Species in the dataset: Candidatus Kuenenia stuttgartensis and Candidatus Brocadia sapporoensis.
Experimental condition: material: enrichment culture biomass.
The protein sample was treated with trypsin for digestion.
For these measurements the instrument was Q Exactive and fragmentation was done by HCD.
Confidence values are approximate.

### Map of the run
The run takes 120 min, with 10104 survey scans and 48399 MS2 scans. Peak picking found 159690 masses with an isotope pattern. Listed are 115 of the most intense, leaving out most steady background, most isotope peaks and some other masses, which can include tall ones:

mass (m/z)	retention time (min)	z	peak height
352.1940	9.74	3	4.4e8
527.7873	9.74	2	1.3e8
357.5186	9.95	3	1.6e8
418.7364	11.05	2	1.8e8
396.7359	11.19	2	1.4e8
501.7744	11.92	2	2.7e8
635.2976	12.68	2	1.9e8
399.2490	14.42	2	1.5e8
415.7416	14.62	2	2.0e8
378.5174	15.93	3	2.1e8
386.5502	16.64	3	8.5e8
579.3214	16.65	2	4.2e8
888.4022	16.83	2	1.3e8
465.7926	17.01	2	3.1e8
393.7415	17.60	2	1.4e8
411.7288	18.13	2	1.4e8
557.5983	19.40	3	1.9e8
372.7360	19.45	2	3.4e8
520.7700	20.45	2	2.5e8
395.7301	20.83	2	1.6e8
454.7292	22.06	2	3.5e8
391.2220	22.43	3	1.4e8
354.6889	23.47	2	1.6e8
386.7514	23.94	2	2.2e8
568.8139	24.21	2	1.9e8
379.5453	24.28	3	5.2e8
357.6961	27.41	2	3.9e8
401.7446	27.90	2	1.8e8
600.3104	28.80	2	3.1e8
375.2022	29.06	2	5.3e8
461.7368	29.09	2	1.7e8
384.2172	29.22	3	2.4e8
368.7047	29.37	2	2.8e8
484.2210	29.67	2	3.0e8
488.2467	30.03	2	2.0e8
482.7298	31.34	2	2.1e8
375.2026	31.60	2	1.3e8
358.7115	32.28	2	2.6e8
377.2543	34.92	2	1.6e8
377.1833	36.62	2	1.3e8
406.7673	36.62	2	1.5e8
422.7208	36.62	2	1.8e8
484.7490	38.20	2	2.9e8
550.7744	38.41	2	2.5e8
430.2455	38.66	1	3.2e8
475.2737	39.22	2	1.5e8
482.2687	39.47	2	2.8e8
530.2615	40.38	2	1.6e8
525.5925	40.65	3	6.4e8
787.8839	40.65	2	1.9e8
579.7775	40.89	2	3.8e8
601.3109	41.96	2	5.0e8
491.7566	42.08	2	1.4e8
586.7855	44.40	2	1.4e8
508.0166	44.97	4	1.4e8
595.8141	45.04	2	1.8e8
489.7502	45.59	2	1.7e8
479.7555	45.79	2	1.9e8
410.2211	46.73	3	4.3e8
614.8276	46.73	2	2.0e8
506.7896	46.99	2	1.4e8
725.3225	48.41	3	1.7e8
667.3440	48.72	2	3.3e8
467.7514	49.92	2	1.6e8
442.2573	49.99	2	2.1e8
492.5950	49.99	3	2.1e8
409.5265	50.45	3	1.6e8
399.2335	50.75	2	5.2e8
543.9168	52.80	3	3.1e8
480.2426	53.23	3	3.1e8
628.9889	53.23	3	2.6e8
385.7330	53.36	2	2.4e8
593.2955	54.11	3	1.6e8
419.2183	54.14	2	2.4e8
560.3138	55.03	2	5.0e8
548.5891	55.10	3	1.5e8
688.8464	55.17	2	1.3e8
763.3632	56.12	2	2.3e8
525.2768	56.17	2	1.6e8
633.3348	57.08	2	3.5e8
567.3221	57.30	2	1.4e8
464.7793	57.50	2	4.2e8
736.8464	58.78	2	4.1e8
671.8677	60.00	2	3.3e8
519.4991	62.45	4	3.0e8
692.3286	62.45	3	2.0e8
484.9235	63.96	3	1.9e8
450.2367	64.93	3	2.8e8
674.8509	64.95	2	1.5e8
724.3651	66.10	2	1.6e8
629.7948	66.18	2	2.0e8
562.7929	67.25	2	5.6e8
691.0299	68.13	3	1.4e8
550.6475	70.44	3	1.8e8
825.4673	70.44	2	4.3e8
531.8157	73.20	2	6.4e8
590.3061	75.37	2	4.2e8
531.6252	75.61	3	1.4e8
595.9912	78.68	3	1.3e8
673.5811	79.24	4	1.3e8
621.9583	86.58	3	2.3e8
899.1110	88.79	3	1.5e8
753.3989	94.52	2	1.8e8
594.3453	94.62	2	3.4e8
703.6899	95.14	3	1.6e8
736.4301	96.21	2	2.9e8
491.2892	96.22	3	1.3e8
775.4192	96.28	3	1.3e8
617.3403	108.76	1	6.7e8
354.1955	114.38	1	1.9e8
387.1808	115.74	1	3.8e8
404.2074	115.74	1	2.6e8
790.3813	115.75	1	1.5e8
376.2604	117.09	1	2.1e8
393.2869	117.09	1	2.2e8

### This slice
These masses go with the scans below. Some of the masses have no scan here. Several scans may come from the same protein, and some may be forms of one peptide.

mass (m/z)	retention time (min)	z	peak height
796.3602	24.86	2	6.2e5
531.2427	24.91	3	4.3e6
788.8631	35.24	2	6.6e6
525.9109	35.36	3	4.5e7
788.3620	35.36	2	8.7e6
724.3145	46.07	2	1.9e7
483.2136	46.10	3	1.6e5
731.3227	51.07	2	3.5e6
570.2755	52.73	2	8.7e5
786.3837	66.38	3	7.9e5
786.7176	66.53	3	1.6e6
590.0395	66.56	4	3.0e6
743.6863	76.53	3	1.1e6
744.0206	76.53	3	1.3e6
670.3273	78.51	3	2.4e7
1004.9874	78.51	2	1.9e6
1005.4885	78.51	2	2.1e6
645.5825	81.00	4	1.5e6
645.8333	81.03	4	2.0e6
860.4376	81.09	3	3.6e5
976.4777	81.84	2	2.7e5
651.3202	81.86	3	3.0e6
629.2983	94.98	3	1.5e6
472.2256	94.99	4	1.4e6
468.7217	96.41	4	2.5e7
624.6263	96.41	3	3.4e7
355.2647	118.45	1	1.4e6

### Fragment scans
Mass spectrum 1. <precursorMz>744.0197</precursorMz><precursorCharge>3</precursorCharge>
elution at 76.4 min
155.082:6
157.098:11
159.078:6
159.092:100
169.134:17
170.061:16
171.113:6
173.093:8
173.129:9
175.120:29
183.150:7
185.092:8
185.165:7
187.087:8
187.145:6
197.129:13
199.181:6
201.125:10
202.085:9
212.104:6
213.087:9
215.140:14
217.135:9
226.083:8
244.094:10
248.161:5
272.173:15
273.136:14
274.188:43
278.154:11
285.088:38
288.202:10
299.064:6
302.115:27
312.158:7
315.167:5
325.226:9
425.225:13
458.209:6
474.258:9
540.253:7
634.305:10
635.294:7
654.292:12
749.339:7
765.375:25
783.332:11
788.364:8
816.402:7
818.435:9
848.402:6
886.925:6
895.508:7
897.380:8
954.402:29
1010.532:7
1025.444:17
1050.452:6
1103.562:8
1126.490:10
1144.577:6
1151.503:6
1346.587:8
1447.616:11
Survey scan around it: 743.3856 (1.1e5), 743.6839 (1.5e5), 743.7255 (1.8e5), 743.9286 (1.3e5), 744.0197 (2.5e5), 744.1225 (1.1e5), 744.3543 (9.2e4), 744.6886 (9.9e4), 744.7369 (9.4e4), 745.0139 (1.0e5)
Candidate peptides:
  GVWDPVKTGYTAGNENDFMK at M+1 - 99%
Protein: Nitrite oxidoreductase subunit A (narG, Q1PZD8, Kuenenia stuttgartiensis)
Identified fragments: 157.098 is b(2), 159.092 is immonium W, 278.154 is y(2), 312.158 is internal DPV, 325.226 is internal PVK, 425.225 is y(3), 458.209 is b(4), 540.253 is y(4), 654.292 is y(5), 783.332 is y(6), 788.364 is b(15)^2, 897.380 is y(7), 954.402 is y(8), 1025.444 is y(9), 1103.562 is b(10), 1126.490 is y(10), 1346.587 is y(12), 1447.616 is y(13)

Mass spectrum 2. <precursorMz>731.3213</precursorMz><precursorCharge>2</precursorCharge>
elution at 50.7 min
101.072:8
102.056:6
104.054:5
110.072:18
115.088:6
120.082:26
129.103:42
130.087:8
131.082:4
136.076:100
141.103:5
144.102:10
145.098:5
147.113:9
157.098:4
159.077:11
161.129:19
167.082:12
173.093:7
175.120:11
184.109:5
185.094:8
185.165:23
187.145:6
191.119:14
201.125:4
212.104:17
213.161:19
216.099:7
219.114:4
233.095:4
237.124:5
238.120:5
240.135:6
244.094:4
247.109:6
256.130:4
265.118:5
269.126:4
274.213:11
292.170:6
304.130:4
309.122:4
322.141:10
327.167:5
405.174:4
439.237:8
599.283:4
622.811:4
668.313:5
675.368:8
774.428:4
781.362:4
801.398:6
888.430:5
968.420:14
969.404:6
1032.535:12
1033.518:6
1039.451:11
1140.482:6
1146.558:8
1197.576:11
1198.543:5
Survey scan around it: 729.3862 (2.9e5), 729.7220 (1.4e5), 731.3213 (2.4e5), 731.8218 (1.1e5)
Candidate peptides: unassigned

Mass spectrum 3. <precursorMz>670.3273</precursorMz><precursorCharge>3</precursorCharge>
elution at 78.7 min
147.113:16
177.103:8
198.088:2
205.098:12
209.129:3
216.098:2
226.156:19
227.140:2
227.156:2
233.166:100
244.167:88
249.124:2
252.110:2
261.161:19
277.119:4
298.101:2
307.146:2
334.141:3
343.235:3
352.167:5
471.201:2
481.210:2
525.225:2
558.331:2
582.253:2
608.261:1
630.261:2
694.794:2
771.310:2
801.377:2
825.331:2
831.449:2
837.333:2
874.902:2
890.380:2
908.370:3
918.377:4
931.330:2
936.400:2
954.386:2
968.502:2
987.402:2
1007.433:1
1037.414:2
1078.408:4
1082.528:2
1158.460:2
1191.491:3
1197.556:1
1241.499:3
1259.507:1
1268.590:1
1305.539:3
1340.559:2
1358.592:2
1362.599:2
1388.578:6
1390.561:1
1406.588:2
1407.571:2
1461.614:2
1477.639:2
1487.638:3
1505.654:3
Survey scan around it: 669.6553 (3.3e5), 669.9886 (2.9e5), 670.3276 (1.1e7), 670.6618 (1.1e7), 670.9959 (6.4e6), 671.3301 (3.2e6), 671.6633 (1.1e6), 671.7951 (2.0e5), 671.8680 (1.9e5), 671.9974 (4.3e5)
Candidate peptides:
  FIFGFEADNHC[Carbamidomethyl]INTVPK - 99%
Protein: Nitrite oxidoreductase subunit A (narG, Q1PZD8, Kuenenia stuttgartiensis)
Identified fragments: 147.113 is y(1), 177.103 is internal FG-CO, 198.088 is internal NT-H2O, 205.098 is internal FG, 216.098 is internal NT, 226.156 is y(2)-H2O, 227.140 is y(2)-NH3, 227.156 is y(2)-H2O M+1, 233.166 is a(2), 244.167 is y(2), 249.124 is internal FE-CO, 252.110 is internal NH, 261.161 is b(2), 277.119 is internal FE, 334.141 is internal GFE, 343.235 is y(3), 352.167 is internal FGF, 481.210 is internal FGFE, 525.225 is internal NHC[Carbamidomethyl]I, 558.331 is y(5), 801.377 is y(14)^2, 831.449 is y(7), 874.902 is y(15)^2, 968.502 is y(8), 1082.528 is y(9), 1197.556 is y(10), 1268.590 is y(11)

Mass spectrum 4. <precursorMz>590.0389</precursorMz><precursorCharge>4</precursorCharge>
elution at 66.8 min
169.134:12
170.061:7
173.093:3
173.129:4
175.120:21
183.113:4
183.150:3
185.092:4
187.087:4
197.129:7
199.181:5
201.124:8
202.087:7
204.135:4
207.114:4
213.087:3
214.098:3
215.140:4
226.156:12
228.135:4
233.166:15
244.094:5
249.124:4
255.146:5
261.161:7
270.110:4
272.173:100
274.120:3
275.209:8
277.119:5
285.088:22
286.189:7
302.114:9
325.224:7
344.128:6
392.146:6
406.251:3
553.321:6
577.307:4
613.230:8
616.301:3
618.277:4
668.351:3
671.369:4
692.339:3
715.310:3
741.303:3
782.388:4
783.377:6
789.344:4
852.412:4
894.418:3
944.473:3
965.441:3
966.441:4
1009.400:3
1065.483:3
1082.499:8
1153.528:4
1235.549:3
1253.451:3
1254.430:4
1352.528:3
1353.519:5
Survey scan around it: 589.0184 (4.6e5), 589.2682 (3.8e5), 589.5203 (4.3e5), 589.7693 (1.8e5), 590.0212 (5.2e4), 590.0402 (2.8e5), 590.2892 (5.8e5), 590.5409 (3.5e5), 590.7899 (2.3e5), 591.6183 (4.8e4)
Candidate peptides:
  GVWDPVKTGYTAGNENDFMKK - 90%
Protein: Nitrite oxidoreductase subunit A (narG, Q1PZD8, Kuenenia stuttgartiensis)
Identified fragments: 275.209 is y(2), 406.251 is y(3), 553.321 is y(4), 668.351 is y(5), 782.388 is y(6), 852.412 is y(15)^2, 894.418 is y(7)-NH3, 1065.483 is y(9)-NH3, 1082.499 is y(9), 1153.528 is y(10)

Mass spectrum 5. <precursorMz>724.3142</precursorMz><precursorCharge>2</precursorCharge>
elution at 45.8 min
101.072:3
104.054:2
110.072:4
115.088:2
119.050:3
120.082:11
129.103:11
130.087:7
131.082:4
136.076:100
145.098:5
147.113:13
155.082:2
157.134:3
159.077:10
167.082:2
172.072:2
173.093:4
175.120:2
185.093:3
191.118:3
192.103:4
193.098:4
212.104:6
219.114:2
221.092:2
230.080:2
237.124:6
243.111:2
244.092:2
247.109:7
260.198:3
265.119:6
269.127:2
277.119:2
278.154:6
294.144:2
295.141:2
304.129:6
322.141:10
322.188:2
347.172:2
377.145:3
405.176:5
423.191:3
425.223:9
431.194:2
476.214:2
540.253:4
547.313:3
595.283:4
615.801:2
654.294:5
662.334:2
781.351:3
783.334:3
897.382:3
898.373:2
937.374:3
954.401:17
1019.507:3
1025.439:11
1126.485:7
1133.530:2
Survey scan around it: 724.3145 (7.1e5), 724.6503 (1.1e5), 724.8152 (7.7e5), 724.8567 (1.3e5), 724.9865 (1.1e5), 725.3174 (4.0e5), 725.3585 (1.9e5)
Candidate peptides:
  TGYTAGNENDFMK - 99%
Protein: Nitrite oxidoreductase subunit A (narG, Q1PZD8, Kuenenia stuttgartiensis)
Identified fragments: 104.054 is immonium M, 120.082 is immonium F, 129.103 is y(1)-H2O, 130.087 is y(1)-NH3, 131.082 is a(2), 136.076 is immonium Y, 145.098 is internal TA-CO, 147.113 is y(1), 155.082 is internal TA-H2O, 159.077 is b(2), 172.072 is internal GN, 173.093 is internal TA, 193.098 is internal GY-CO, 221.092 is internal GY, 230.080 is internal ND, 237.124 is internal YT-CO, 243.111 is internal AGN, 244.092 is internal NE, 247.109 is internal YT-H2O, 265.119 is internal YT, 278.154 is y(2), 294.144 is a(3), 304.129 is b(3)-H2O, 322.141 is b(3), 377.145 is internal NDF, 405.176 is b(4)-H2O, 423.191 is b(4), 425.223 is y(3), 476.214 is b(5)-H2O, 540.253 is y(4), 654.294 is y(5), 783.334 is y(6), 897.382 is y(7), 937.374 is y(8)-NH3, 954.401 is y(8), 1025.439 is y(9), 1126.485 is y(10)

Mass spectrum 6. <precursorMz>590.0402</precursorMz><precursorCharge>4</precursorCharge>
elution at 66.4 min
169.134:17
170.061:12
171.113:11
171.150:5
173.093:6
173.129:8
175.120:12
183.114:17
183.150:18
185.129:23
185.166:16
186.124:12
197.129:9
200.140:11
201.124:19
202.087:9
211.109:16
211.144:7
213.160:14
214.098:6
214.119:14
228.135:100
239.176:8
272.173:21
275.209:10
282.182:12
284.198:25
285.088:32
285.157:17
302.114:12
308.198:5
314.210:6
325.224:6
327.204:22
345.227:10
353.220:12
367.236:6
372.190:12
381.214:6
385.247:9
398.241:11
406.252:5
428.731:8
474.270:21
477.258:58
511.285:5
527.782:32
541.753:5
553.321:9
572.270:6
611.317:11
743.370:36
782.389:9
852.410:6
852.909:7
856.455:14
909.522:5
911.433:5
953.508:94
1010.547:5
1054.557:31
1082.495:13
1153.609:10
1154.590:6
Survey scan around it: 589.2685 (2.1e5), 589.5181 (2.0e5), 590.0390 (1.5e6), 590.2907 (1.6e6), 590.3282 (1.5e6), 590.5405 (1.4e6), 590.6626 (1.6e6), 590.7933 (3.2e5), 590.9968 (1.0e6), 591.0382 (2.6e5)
The same precursor as scan 4 and at about the same time. Shared peaks include scan 4's y(2), y(3), y(4), y(6), y(9) and y(15)^2.
Candidate peptides:
  GVWDPVKTGYTAGNENDFMKK - 90%
Protein: Nitrite oxidoreductase subunit A (narG, Q1PZD8, Kuenenia stuttgartiensis)
Identified fragments: 275.209 is y(2), 406.252 is y(3), 541.753 is y(9)^2, 553.321 is y(4), 782.389 is y(6), 852.410 is y(15)^2, 852.909 is y(15)^2 M+1, 911.433 is y(7), 1082.495 is y(9)

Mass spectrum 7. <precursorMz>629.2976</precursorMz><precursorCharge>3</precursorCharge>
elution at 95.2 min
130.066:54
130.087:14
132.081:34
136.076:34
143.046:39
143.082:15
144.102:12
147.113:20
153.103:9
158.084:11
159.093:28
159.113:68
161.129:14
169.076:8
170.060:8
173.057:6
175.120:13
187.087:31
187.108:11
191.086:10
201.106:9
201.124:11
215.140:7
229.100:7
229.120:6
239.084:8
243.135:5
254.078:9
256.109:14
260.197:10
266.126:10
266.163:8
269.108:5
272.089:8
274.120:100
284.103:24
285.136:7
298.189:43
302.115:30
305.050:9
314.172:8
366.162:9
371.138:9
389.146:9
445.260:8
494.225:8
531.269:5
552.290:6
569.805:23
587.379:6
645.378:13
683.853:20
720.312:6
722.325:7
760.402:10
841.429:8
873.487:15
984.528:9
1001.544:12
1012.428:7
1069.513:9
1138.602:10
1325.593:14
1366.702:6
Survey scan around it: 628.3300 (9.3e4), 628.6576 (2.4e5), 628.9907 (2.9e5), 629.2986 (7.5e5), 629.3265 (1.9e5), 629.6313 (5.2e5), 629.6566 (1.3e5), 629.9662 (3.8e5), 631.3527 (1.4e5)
Candidate peptides: unidentified

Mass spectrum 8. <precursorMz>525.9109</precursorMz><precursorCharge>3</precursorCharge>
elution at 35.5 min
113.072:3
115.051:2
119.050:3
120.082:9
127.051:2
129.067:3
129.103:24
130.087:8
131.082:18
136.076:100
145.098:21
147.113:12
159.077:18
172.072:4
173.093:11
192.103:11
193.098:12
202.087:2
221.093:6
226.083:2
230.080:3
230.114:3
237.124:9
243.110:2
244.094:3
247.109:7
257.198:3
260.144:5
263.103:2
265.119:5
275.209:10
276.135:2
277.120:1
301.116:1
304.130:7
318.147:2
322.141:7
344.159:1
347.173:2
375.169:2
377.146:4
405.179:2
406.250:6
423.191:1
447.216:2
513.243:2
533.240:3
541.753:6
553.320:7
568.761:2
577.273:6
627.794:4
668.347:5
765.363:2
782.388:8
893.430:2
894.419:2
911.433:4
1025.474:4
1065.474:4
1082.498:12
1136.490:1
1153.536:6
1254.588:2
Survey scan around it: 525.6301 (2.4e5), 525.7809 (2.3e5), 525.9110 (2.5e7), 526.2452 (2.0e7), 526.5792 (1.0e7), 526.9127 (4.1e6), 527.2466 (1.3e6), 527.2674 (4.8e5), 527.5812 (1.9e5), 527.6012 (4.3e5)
Relative to scan 5, the neutral mass is about 128.10 Da heavier. The peaks in common include scan 5's b(2), b(3), b(4) and y(1). Moved by the same mass: scan 5's y(2) to 406.250 (y(3) here), y(3) to 553.320 (y(4) here), y(4) to 668.347 (y(5) here), y(5) to 782.388 (y(6) here), y(6) to 911.433 (y(7) here).
Candidate peptides:
  TGYTAGNENDFMKK - 99%
Protein: Nitrite oxidoreductase subunit A (narG, Q1PZD8, Kuenenia stuttgartiensis)
Identified fragments: 120.082 is immonium F, 129.067 is internal AG, 129.103 is y(1)-H2O, 130.087 is y(1)-NH3, 131.082 is a(2), 136.076 is immonium Y, 145.098 is internal TA-CO, 147.113 is y(1), 159.077 is b(2), 172.072 is internal GN, 173.093 is internal TA, 193.098 is internal GY-CO, 221.093 is internal GY, 226.083 is internal NE-H2O, 230.080 is internal ND, 230.114 is internal TAG, 237.124 is internal YT-CO, 243.110 is internal AGN, 244.094 is internal NE, 247.109 is internal YT-H2O, 257.198 is y(2)-H2O, 260.144 is internal MK, 263.103 is internal DF, 265.119 is internal YT, 275.209 is y(2), 301.116 is internal GNE, 304.130 is b(3)-H2O, 322.141 is b(3), 344.159 is internal TAGN, 377.146 is internal NDF, 405.179 is b(4)-H2O, 406.250 is y(3), 423.191 is b(4), 447.216 is y(7)-H2O^2, 513.243 is y(8)^2, 533.240 is b(6)-H2O, 541.753 is y(9)^2, 553.320 is y(4), 568.761 is y(10)-NH3^2, 577.273 is y(10)^2, 627.794 is y(11)^2, 668.347 is y(5), 765.363 is y(6)-NH3, 782.388 is y(6), 893.430 is y(7)-H2O, 911.433 is y(7), 1025.474 is y(8), 1065.474 is y(9)-NH3, 1082.498 is y(9), 1153.536 is y(10), 1254.588 is y(11)

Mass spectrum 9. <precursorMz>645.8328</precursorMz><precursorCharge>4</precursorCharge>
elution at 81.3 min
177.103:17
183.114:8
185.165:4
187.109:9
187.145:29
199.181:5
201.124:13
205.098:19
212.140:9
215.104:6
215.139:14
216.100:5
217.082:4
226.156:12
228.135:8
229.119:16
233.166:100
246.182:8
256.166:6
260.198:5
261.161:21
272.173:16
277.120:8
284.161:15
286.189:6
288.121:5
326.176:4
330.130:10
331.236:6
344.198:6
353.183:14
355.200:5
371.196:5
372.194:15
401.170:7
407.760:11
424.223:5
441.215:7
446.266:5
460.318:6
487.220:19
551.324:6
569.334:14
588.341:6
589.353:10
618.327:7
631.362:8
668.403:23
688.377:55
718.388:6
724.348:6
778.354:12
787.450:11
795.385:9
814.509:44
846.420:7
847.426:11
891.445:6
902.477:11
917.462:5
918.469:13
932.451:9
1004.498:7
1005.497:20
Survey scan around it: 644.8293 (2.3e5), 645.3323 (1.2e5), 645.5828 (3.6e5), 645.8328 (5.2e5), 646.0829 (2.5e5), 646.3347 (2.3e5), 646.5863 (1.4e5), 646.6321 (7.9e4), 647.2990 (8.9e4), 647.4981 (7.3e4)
Candidate peptides:
  FIFGFEADNHC[Carbamidomethyl]INTVPKETLVK at M+1 - 55%
Protein: Nitrite oxidoreductase subunit A (narG, Q1PZD8, Kuenenia stuttgartiensis), if the peptide is right
Identified fragments: 233.166 is a(2), 246.182 is y(2), 261.161 is b(2), 272.173 is y(7)^3, 355.200 is internal PKE, 407.760 is y(7)^2, 460.318 is y(4), 569.334 is internal PKETL, 589.353 is y(5), 668.403 is internal PKETLV, 814.509 is y(7)

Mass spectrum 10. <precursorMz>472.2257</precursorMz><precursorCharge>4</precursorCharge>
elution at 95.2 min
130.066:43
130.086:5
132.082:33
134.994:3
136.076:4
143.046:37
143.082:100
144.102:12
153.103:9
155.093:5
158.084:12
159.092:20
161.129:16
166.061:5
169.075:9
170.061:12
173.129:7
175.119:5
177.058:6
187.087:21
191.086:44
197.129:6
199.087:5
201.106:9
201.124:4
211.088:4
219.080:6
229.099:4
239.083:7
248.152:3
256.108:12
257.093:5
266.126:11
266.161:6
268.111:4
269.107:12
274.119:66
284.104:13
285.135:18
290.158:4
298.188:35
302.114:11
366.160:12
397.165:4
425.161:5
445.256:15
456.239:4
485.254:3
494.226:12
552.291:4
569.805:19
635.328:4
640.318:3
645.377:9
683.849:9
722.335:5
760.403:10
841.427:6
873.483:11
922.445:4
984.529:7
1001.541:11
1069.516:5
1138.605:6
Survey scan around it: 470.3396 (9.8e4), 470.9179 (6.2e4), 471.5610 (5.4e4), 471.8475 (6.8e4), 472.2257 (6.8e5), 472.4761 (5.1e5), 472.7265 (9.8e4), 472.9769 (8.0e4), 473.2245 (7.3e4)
Candidate peptides: not identified

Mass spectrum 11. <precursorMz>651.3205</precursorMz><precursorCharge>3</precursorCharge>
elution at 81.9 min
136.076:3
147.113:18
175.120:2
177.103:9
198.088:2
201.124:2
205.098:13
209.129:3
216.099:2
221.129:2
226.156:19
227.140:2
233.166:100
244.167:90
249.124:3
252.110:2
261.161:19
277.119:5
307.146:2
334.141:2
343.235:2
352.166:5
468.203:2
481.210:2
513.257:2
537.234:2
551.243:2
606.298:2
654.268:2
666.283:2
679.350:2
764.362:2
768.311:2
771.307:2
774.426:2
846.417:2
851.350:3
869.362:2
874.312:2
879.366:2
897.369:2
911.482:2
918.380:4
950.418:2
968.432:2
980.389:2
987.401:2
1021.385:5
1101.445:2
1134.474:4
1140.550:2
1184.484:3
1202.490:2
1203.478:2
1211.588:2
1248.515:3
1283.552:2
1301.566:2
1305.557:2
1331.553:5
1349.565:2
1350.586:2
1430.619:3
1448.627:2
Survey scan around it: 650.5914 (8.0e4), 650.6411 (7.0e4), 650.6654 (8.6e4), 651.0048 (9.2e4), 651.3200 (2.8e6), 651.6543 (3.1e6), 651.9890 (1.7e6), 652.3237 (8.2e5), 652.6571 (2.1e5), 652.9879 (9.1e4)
Relative to scan 3, this peptide measures about 57.02 Da lighter. Shared peaks include scan 3's b(2), y(1), y(2) and y(3). Shifted by that mass: scan 3's y(7) to 774.426, y(8) to 911.482, y(10) to 1140.550, y(11) to 1211.588.
Candidate peptides:
  FIFGFEADNHCINTVPK - 99%
Protein: Nitrite oxidoreductase subunit A (narG, Q1PZD8, Kuenenia stuttgartiensis)
Identified fragments: 147.113 is y(1), 177.103 is internal FG-CO, 198.088 is internal NT-H2O, 201.124 is internal TV, 205.098 is internal FG, 216.099 is internal NT, 226.156 is y(2)-H2O, 227.140 is y(2)-NH3, 233.166 is a(2), 244.167 is y(2), 249.124 is internal FE-CO, 252.110 is internal NH, 261.161 is b(2), 277.119 is internal FE, 334.141 is internal GFE, 343.235 is y(3), 352.166 is internal FGF, 468.203 is internal NHCI, 481.210 is internal FGFE, 606.298 is y(11)^2, 774.426 is y(7), 911.482 is y(8), 1140.550 is y(10), 1211.588 is y(11)

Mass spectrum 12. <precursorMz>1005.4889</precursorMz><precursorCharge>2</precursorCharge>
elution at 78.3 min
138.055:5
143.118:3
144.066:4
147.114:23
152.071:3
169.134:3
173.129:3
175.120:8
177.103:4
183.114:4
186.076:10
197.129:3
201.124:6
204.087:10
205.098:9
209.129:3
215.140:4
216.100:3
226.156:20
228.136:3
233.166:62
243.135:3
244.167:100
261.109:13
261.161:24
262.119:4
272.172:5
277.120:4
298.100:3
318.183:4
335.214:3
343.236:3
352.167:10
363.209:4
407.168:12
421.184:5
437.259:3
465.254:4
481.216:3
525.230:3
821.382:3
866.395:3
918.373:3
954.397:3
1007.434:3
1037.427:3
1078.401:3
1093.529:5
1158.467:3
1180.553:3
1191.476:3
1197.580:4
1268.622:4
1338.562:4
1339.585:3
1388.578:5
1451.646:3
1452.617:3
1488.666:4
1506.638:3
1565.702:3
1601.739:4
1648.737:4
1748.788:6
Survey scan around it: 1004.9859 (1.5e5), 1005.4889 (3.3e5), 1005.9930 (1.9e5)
Candidate peptides:
  FIFGFEADNHC[Carbamidomethyl]INTVPK at M+1 - 99%
Protein: Nitrite oxidoreductase subunit A (narG, Q1PZD8, Kuenenia stuttgartiensis)
Identified fragments: 147.114 is y(1), 169.134 is internal VP-CO, 173.129 is internal TV-CO, 177.103 is internal FG-CO, 183.114 is internal TV-H2O, 197.129 is internal VP, 201.124 is internal TV, 205.098 is internal FG, 216.100 is internal NT, 226.156 is y(2)-H2O, 228.136 is internal IN, 233.166 is a(2), 244.167 is y(2), 261.161 is b(2), 277.120 is internal FE, 298.100 is internal HC[Carbamidomethyl], 318.183 is internal IFG, 343.236 is y(3), 352.167 is internal FGF, 437.259 is a(4), 465.254 is b(4), 525.230 is internal NHC[Carbamidomethyl]I, 866.395 is y(15)-NH3^2, 1180.553 is y(10)-NH3, 1197.580 is y(10), 1268.622 is y(11), 1338.562 is b(11), 1451.646 is b(12), 1565.702 is b(13), 1601.739 is y(14), 1648.737 is b(14)-H2O

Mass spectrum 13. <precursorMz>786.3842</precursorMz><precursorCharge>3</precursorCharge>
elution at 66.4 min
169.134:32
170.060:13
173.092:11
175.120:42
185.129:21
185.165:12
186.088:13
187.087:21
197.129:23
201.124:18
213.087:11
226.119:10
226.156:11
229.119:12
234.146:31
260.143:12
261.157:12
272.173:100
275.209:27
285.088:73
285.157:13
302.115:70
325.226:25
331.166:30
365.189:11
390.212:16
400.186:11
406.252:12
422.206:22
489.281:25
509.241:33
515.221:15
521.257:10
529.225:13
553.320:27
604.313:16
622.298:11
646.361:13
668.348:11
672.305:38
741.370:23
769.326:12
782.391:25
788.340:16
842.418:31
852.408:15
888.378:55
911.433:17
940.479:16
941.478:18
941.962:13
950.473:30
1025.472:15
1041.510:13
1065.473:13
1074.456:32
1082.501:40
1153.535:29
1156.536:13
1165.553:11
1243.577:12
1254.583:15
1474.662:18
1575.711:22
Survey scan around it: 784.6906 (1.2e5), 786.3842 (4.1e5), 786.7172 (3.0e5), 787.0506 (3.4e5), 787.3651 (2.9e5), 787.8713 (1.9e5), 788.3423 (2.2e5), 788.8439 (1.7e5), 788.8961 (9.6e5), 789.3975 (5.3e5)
Same neutral mass as scan 6, in a different charge state and at about the same time. Recurring here: scan 6's y(2), y(3), y(4), y(6), y(7), y(9) and y(15)^2.
Candidate peptides:
  GVWDPVKTGYTAGNENDFMKK - 99%
Protein: Nitrite oxidoreductase subunit A (narG, Q1PZD8, Kuenenia stuttgartiensis)
Identified fragments: 275.209 is y(2), 325.226 is internal PVK, 406.252 is y(3), 553.320 is y(4), 646.361 is internal PVKTGY, 668.348 is y(5), 782.391 is y(6), 852.408 is y(15)^2, 911.433 is y(7), 940.479 is b(9), 941.478 is y(17)-H2O^2, 941.962 is y(17)-NH3^2, 950.473 is y(17)^2, 1025.472 is y(8), 1065.473 is y(9)-NH3, 1082.501 is y(9), 1153.535 is y(10), 1254.583 is y(11), 1474.662 is y(13), 1575.711 is y(14)

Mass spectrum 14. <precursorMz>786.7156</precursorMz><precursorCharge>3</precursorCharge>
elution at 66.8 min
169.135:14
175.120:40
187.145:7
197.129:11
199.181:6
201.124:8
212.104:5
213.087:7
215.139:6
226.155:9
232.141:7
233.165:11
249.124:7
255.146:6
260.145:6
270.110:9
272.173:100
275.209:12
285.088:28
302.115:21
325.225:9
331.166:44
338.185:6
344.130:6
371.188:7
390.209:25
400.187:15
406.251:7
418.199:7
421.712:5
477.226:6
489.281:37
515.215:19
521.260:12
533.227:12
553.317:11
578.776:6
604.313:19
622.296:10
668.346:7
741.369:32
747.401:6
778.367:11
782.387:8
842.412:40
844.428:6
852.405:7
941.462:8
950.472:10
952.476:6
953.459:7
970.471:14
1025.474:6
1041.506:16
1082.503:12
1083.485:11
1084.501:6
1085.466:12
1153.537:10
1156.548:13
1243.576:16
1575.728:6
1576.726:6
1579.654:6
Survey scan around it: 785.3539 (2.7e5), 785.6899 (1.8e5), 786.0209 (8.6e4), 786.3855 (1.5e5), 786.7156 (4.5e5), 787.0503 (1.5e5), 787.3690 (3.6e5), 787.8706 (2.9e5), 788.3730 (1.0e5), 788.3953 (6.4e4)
Candidate peptides:
  GVWDPVKTGYTAGNENDFMKK at M+1 - 90%
Protein: Nitrite oxidoreductase subunit A (narG, Q1PZD8, Kuenenia stuttgartiensis)
Identified fragments: 275.209 is y(2), 406.251 is y(3), 553.317 is y(4), 668.346 is y(5), 782.387 is y(6), 852.405 is y(15)^2, 941.462 is y(17)-H2O^2, 950.472 is y(17)^2, 1025.474 is y(8), 1082.503 is y(9), 1153.537 is y(10), 1575.728 is b(15), 1576.726 is b(15) M+1

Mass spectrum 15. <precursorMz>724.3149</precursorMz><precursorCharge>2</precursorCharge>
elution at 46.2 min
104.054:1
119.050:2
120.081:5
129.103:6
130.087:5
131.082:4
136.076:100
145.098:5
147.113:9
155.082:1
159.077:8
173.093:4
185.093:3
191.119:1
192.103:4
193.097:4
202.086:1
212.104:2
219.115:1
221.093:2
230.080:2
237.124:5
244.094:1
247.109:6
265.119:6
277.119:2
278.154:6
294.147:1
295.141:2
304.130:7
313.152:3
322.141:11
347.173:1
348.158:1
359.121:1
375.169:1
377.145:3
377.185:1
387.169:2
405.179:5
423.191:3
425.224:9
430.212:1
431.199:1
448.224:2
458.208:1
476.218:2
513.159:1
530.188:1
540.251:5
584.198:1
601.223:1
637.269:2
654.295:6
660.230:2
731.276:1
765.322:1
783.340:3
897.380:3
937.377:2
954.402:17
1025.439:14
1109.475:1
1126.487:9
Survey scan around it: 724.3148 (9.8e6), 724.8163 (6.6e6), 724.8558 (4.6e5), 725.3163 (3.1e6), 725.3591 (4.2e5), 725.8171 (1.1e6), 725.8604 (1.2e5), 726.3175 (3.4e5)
The same precursor as scan 5 and at about the same time. Recurring here: that scan's y(3), y(4), y(5), y(6), y(7), y(8), y(9) and y(10).
Candidate peptides:
  TGYTAGNENDFMK - 99%
Protein: Nitrite oxidoreductase subunit A (narG, Q1PZD8, Kuenenia stuttgartiensis)
Identified fragments: 104.054 is immonium M, 120.081 is immonium F, 129.103 is y(1)-H2O, 130.087 is y(1)-NH3, 131.082 is a(2), 136.076 is immonium Y, 145.098 is internal TA-CO, 147.113 is y(1), 155.082 is internal TA-H2O, 159.077 is b(2), 173.093 is internal TA, 193.097 is internal GY-CO, 221.093 is internal GY, 230.080 is internal ND, 237.124 is internal YT-CO, 244.094 is internal NE, 247.109 is internal YT-H2O, 265.119 is internal YT, 278.154 is y(2), 294.147 is a(3), 304.130 is b(3)-H2O, 322.141 is b(3), 359.121 is internal END, 377.145 is internal NDF, 405.179 is b(4)-H2O, 423.191 is b(4), 425.224 is y(3), 476.218 is b(5)-H2O, 540.251 is y(4), 637.269 is y(5)-NH3, 654.295 is y(5), 765.322 is y(6)-H2O, 783.340 is y(6), 897.380 is y(7), 937.377 is y(8)-NH3, 954.402 is y(8), 1025.439 is y(9), 1126.487 is y(10)

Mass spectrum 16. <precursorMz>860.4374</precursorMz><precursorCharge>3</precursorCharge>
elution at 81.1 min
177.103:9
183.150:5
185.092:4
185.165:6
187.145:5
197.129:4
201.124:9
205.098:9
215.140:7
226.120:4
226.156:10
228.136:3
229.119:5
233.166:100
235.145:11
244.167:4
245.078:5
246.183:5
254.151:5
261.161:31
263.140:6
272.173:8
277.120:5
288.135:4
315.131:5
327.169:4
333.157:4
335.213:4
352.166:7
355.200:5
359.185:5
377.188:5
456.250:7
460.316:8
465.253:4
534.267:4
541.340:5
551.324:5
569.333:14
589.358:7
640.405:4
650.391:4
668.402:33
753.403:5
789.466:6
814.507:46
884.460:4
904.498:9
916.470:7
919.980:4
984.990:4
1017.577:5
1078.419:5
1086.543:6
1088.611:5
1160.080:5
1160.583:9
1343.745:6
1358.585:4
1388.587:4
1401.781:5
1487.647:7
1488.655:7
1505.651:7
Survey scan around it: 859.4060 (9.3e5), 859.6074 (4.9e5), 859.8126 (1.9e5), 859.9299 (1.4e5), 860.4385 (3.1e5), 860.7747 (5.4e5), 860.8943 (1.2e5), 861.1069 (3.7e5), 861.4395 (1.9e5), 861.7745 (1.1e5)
Relative to scan 3, this peptide measures about 570.33 Da heavier. The peaks in common include that scan's b(2). Moved by the same mass, divided by the ion's charge: that scan's y(2) to 814.507 (y(7) here), y(7) to 1401.781 (y(12) here), y(14)^2 to 1086.543 (y(19)^2 here), y(15)^2 to 1160.080 (y(20)^2 here).
Candidate peptides:
  FIFGFEADNHC[Carbamidomethyl]INTVPKETLVK - 90%
Protein: Nitrite oxidoreductase subunit A (narG, Q1PZD8, Kuenenia stuttgartiensis)
Identified fragments: 177.103 is internal FG-CO, 187.145 is internal TL-CO, 197.129 is internal VP, 201.124 is internal TV, 205.098 is internal FG, 215.140 is internal TL, 226.156 is internal PK, 228.136 is internal IN, 233.166 is a(2), 246.183 is y(2), 261.161 is b(2), 277.120 is internal FE, 352.166 is internal FGF, 355.200 is internal PKE, 456.250 is internal PKET, 460.316 is y(4), 465.253 is b(4), 569.333 is internal PKETL, 589.358 is y(5), 668.402 is internal PKETLV, 814.507 is y(7), 884.460 is y(15)^2, 919.980 is y(16)^2, 1086.543 is y(19)^2, 1160.080 is y(20)^2, 1160.583 is y(20)^2 M+1, 1401.781 is y(12)

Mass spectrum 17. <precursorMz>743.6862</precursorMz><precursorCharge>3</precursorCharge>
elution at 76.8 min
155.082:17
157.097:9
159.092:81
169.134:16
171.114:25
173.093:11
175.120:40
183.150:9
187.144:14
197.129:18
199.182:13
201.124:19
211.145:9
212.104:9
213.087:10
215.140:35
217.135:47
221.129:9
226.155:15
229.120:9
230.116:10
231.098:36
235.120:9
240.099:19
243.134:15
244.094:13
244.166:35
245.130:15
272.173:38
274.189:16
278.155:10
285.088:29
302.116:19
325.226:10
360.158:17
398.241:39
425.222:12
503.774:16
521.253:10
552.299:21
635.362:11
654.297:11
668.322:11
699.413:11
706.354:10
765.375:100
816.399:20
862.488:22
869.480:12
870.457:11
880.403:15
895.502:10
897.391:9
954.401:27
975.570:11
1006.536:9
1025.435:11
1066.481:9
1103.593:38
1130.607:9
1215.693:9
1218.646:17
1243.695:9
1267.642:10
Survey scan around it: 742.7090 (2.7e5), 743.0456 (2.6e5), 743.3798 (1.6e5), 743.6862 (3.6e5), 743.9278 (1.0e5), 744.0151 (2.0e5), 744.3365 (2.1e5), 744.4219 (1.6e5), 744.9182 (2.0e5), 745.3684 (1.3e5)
Compared with scan 4, the neutral mass is about 128.09 Da lighter. Shifted by that mass: that scan's y(3) to 278.155 (y(2) here), y(4) to 425.222 (y(3) here), y(6) to 654.297 (y(5) here), y(9) to 954.401 (y(8) here), y(10) to 1025.435 (y(9) here).
Candidate peptides:
  GVWDPVKTGYTAGNENDFMK - 90%
Protein: Nitrite oxidoreductase subunit A (narG, Q1PZD8, Kuenenia stuttgartiensis)
Identified fragments: 157.097 is b(2), 159.092 is immonium W, 278.155 is y(2), 425.222 is y(3), 654.297 is y(5), 897.391 is y(7), 954.401 is y(8), 1025.435 is y(9)

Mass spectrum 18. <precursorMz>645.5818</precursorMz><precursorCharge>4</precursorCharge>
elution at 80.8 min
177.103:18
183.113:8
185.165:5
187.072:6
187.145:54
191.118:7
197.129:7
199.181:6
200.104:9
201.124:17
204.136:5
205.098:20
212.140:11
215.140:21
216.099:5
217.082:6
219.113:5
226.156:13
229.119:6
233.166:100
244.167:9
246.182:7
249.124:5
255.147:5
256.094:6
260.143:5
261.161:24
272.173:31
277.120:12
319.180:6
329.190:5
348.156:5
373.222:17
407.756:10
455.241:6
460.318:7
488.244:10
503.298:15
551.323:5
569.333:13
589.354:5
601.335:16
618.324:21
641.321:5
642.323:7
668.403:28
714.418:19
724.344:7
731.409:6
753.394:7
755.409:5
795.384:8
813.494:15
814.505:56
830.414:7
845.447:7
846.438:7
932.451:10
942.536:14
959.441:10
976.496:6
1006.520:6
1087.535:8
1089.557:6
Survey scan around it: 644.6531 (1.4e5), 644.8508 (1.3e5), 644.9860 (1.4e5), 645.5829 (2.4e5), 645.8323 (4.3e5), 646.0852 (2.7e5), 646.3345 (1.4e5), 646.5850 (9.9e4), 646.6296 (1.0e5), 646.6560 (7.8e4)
Same neutral mass as scan 16, in a different charge state and at about the same time. The peaks in common include that scan's b(2), y(2), y(4), y(5) and y(7).
Candidate peptides:
  FIFGFEADNHC[Carbamidomethyl]INTVPKETLVK - 60%
Protein: Nitrite oxidoreductase subunit A (narG, Q1PZD8, Kuenenia stuttgartiensis), if the peptide is right
Identified fragments: 233.166 is a(2), 246.182 is y(2), 261.161 is b(2), 272.173 is y(7)^3, 348.156 is internal FEA, 407.756 is y(7)^2, 460.318 is y(4), 569.333 is internal PKETL, 589.354 is y(5), 641.321 is prec-NH3^4, 668.403 is internal PKETLV, 814.505 is y(7)

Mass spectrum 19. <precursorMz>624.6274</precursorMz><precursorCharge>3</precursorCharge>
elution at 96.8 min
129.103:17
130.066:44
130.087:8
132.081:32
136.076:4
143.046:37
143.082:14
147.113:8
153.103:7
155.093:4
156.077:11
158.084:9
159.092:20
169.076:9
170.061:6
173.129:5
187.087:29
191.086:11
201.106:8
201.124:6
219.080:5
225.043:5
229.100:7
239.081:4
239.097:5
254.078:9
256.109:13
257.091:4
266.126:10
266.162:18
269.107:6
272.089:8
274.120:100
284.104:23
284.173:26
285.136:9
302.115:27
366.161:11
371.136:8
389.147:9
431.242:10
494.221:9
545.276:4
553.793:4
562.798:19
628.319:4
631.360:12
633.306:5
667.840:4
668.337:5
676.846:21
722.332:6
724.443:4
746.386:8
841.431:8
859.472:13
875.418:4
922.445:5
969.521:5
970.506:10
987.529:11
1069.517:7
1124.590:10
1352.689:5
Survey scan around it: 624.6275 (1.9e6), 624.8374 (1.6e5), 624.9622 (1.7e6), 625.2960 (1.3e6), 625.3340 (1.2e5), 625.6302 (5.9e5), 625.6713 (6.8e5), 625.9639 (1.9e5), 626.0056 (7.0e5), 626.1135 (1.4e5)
Candidate peptides:
  DWSMPMHQLDSLFHK - 99%
Protein: Nitrite oxidoreductase subunit A (narG, Q1PZD8, Kuenenia stuttgartiensis)
Identified fragments: 129.103 is y(1)-H2O, 130.087 is y(1)-NH3, 147.113 is y(1), 159.092 is immonium W, 173.129 is internal SL-CO, 191.086 is internal SM-CO, 201.106 is internal MP-CO, 201.124 is internal SL, 219.080 is internal SM, 229.100 is internal MP, 266.126 is internal HQ, 266.162 is y(2)-H2O, 269.107 is internal MH, 274.120 is a(2), 284.104 is b(2)-H2O, 284.173 is y(2), 285.136 is internal FH, 302.115 is b(2), 366.161 is internal PMH, 371.136 is b(3)-H2O, 389.147 is b(3), 431.242 is y(3), 494.221 is internal PMHQ, 553.793 is y(9)-H2O^2, 562.798 is y(9)^2, 628.319 is y(10)^2, 631.360 is y(5), 667.840 is y(11)-H2O^2, 668.337 is y(11)-NH3^2, 676.846 is y(11)^2, 722.332 is internal PMHQLD, 746.386 is y(6), 859.472 is y(7), 969.521 is y(8)-H2O, 970.506 is y(8)-NH3, 987.529 is y(8), 1124.590 is y(9), 1352.689 is y(11)

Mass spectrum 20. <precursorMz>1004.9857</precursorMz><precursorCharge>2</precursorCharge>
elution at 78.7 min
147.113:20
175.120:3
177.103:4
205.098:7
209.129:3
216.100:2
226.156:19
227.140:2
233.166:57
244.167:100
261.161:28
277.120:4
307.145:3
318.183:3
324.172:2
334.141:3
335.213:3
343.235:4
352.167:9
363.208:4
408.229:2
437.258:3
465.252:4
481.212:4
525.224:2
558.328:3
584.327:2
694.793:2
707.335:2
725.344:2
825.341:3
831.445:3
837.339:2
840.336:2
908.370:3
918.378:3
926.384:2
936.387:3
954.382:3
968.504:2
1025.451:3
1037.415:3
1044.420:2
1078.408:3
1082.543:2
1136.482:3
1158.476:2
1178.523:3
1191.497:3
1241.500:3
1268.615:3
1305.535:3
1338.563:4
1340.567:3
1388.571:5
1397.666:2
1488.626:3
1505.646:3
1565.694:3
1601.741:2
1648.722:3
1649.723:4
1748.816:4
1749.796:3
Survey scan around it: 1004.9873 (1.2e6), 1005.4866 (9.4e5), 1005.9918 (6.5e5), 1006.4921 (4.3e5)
The same neutral mass as scan 3, at another charge and at about the same time. Recurring here: scan 3's y(1), y(2), y(3), y(5), y(7), y(8), y(9) and y(11).
Candidate peptides:
  FIFGFEADNHC[Carbamidomethyl]INTVPK - 99%
Protein: Nitrite oxidoreductase subunit A (narG, Q1PZD8, Kuenenia stuttgartiensis)
Identified fragments: 147.113 is y(1), 177.103 is internal FG-CO, 205.098 is internal FG, 216.100 is internal NT, 226.156 is y(2)-H2O, 227.140 is y(2)-NH3, 233.166 is a(2), 244.167 is y(2), 261.161 is b(2), 277.120 is internal FE, 318.183 is internal IFG, 334.141 is internal GFE, 343.235 is y(3), 352.167 is internal FGF, 408.229 is b(3), 437.258 is a(4), 465.252 is b(4), 481.212 is internal FGFE, 525.224 is internal NHC[Carbamidomethyl]I, 558.328 is y(5), 831.445 is y(7), 968.504 is y(8), 1082.543 is y(9), 1178.523 is b(10), 1268.615 is y(11), 1338.563 is b(11), 1397.666 is y(12), 1565.694 is b(13), 1601.741 is y(14), 1648.722 is b(14)-H2O, 1649.723 is b(14)-NH3, 1748.816 is y(15)

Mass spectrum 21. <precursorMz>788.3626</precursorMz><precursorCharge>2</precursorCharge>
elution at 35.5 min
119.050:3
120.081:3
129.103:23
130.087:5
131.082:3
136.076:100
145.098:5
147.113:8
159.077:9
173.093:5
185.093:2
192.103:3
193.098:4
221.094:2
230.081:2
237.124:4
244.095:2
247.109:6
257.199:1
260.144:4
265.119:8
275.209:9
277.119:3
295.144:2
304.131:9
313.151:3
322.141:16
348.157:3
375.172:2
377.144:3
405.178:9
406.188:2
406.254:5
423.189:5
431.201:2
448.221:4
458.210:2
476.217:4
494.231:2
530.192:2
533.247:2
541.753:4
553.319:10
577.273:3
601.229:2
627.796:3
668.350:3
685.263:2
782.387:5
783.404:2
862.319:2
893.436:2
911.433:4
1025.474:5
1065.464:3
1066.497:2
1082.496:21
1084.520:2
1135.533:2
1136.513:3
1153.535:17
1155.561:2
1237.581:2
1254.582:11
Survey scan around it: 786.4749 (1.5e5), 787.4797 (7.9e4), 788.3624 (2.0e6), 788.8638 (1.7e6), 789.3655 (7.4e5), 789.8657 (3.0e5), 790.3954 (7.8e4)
The same neutral mass as scan 8, at another charge and at about the same time. The peaks in common include scan 8's y(7), y(8), y(9), y(9)^2, y(10), y(10)^2, y(11) and y(11)^2.
Candidate peptides:
  TGYTAGNENDFMKK - 99%
Protein: Nitrite oxidoreductase subunit A (narG, Q1PZD8, Kuenenia stuttgartiensis)
Identified fragments: 120.081 is immonium F, 129.103 is y(1)-H2O, 130.087 is y(1)-NH3, 131.082 is a(2), 136.076 is immonium Y, 145.098 is internal TA-CO, 147.113 is y(1), 159.077 is b(2), 173.093 is internal TA, 193.098 is internal GY-CO, 221.094 is internal GY, 237.124 is internal YT-CO, 244.095 is internal NE, 247.109 is internal YT-H2O, 257.199 is y(2)-H2O, 260.144 is internal MK, 265.119 is internal YT, 275.209 is y(2), 304.131 is b(3)-H2O, 322.141 is b(3), 377.144 is internal NDF, 405.178 is b(4)-H2O, 406.254 is y(3), 423.189 is b(4), 476.217 is b(5)-H2O, 494.231 is b(5), 541.753 is y(9)^2, 553.319 is y(4), 577.273 is y(10)^2, 627.796 is y(11)^2, 668.350 is y(5), 782.387 is y(6), 911.433 is y(7), 1025.474 is y(8), 1065.464 is y(9)-NH3, 1082.496 is y(9), 1135.533 is y(10)-H2O, 1136.513 is y(10)-NH3, 1153.535 is y(10), 1254.582 is y(11)

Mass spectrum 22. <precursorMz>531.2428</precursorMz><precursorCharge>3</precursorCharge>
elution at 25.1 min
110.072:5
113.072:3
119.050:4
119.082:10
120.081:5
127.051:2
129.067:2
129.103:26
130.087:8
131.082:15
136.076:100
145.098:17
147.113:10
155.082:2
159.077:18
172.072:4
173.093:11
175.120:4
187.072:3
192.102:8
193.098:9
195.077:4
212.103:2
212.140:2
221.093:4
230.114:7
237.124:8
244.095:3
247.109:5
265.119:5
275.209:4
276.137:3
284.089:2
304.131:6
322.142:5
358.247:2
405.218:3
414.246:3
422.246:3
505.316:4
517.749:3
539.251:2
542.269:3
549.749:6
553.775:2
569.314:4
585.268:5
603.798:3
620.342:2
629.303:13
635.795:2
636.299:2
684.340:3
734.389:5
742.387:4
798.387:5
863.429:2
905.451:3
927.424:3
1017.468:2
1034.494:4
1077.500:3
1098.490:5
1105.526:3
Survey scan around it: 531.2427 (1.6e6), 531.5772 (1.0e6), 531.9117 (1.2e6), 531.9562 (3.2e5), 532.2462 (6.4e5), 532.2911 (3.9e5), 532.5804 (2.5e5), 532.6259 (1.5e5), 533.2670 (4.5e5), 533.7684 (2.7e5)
Against scan 8, this peptide measures about 16.00 Da heavier. Recurring here: that scan's b(2), b(3), y(1) and y(2). Shifted by that mass: that scan's y(3) to 422.246, y(4) to 569.314, y(5) to 684.340, y(6) to 798.387, y(7) to 927.424.
Candidate peptides:
  TGYTAGNENDFM[Oxidation]KK - 99%
Protein: Nitrite oxidoreductase subunit A (narG, Q1PZD8, Kuenenia stuttgartiensis)
Identified fragments: 120.081 is immonium F, 129.067 is internal AG, 129.103 is y(1)-H2O, 130.087 is y(1)-NH3, 131.082 is a(2), 136.076 is immonium Y, 145.098 is internal TA-CO, 147.113 is y(1), 155.082 is internal TA-H2O, 159.077 is b(2), 172.072 is internal GN, 173.093 is internal TA, 193.098 is internal GY-CO, 221.093 is internal GY, 237.124 is internal YT-CO, 244.095 is internal NE, 247.109 is internal YT-H2O, 265.119 is internal YT, 275.209 is y(2), 276.137 is internal M[Oxidation]K, 304.131 is b(3)-H2O, 322.142 is b(3), 358.247 is y(3)-CH4SO, 405.218 is y(3)-NH3, 422.246 is y(3), 505.316 is y(4)-CH4SO, 517.749 is y(9)-CH4SO^2, 549.749 is y(9)^2, 569.314 is y(4), 585.268 is y(10)^2, 603.798 is y(11)-CH4SO^2, 620.342 is y(5)-CH4SO, 635.795 is y(11)^2, 636.299 is y(11)^2 M+1, 684.340 is y(5), 734.389 is y(6)-CH4SO, 798.387 is y(6), 863.429 is y(7)-CH4SO, 927.424 is y(7), 1034.494 is y(9)-CH4SO, 1098.490 is y(9), 1105.526 is y(10)-CH4SO
Probable co-eluting peptide: TQTGEGDYISHTER (3+, m/z 531.91): 175.120 is y(1), 230.114 is b(2), 542.269 is y(4), 629.303 is y(5), 742.387 is y(6), 905.451 is y(7), 1077.500 is y(9)

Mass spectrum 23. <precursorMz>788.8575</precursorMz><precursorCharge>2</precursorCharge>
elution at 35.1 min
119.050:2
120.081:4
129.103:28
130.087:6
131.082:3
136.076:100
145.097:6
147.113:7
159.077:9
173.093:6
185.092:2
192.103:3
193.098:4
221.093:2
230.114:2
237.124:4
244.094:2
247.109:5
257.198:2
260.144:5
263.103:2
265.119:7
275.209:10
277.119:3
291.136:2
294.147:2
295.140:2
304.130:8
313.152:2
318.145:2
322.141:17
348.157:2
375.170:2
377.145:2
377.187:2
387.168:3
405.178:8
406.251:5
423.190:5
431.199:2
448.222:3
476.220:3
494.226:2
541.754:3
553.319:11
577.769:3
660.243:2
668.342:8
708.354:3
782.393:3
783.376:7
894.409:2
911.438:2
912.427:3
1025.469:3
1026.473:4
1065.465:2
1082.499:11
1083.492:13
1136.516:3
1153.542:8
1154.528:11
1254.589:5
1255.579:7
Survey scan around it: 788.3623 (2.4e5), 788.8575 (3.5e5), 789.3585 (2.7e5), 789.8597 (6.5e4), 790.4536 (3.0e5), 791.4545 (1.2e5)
Relative to scan 8, this peptide measures about 0.99 Da heavier. Recurring here: scan 8's b(2), b(3), b(4), y(1), y(2), y(3), y(4) and y(5). Shifted by that mass: that scan's y(6) to 783.376, y(7) to 912.427, y(8) to 1026.473, y(9) to 1083.492, y(10) to 1154.528.
Candidate peptides:
  TGYTAGNEN[Deamidated]DFMKK - 60%
  TGYTAGN[Deamidated]ENDFMKK - 20%
  TGYTAGNENDFMKK at M+1 - 20%
Protein: Nitrite oxidoreductase subunit A (narG, Q1PZD8, Kuenenia stuttgartiensis)
Identified fragments (top candidate): 120.081 is immonium F, 129.103 is y(1)-H2O, 130.087 is y(1)-NH3, 131.082 is a(2), 136.076 is immonium Y, 145.097 is internal TA-CO, 147.113 is y(1), 159.077 is b(2), 173.093 is internal TA, 193.098 is internal GY-CO, 221.093 is internal GY, 230.114 is internal TAG, 237.124 is internal YT-CO, 244.094 is internal NE, 247.109 is internal YT-H2O, 257.198 is y(2)-H2O, 260.144 is internal MK, 263.103 is internal DF, 265.119 is internal YT, 275.209 is y(2), 294.147 is a(3), 304.130 is b(3)-H2O, 322.141 is b(3), 405.178 is b(4)-H2O, 406.251 is y(3), 423.190 is b(4), 476.220 is b(5)-H2O, 494.226 is b(5), 553.319 is y(4), 577.769 is y(10)^2, 668.342 is y(5), 783.376 is y(6), 894.409 is y(7)-H2O, 912.427 is y(7), 1026.473 is y(8), 1065.465 is y(9)-H2O, 1083.492 is y(9), 1136.516 is y(10)-H2O, 1154.528 is y(10), 1255.579 is y(11)

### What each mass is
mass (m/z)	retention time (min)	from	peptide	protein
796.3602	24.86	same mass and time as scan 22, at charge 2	TGYTAGNENDFM[Oxidation]KK	narG
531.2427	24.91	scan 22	TGYTAGNENDFM[Oxidation]KK	narG
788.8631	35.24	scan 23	TGYTAGNEN[Deamidated]DFMKK (modification uncertain)	narG
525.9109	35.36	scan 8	TGYTAGNENDFMKK	narG
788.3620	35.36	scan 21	TGYTAGNENDFMKK	narG
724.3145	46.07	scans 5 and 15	TGYTAGNENDFMK	narG
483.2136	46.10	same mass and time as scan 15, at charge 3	TGYTAGNENDFMK	narG
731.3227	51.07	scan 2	not assigned	-
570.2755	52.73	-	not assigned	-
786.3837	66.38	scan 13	GVWDPVKTGYTAGNENDFMKK	narG
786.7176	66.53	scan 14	GVWDPVKTGYTAGNENDFMKK at M+1	narG
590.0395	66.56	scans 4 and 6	GVWDPVKTGYTAGNENDFMKK	narG
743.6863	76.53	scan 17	GVWDPVKTGYTAGNENDFMK	narG
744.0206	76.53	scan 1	GVWDPVKTGYTAGNENDFMK at M+1	narG
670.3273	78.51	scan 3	FIFGFEADNHC[Carbamidomethyl]INTVPK	narG
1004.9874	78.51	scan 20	FIFGFEADNHC[Carbamidomethyl]INTVPK	narG
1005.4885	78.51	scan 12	FIFGFEADNHC[Carbamidomethyl]INTVPK at M+1	narG
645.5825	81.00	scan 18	FIFGFEADNHC[Carbamidomethyl]INTVPKETLVK (uncertain)	narG, if the peptide is right
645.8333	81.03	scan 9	FIFGFEADNHC[Carbamidomethyl]INTVPKETLVK at M+1 (uncertain)	narG, if the peptide is right
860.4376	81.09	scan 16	FIFGFEADNHC[Carbamidomethyl]INTVPKETLVK	narG
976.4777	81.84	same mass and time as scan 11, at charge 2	FIFGFEADNHCINTVPK	narG
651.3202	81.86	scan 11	FIFGFEADNHCINTVPK	narG
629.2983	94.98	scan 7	not assigned	-
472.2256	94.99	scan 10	not assigned	-
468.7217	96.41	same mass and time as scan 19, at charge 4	DWSMPMHQLDSLFHK	narG
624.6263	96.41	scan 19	DWSMPMHQLDSLFHK	narG
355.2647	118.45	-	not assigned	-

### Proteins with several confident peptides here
- Scans 1, 3, 4, 5, 6, 8, 11, 12, 13, 14, 15, 16, 17, 19, 20, 21, 22 and 23: 7 peptides of Nitrite oxidoreductase subunit A (narG, Q1PZD8, Kuenenia stuttgartiensis). These scans cover residues 1062-1076, 1083-1104 and 1117-1137 of its 1148 residues. Scans 9 and 18 may belong here too.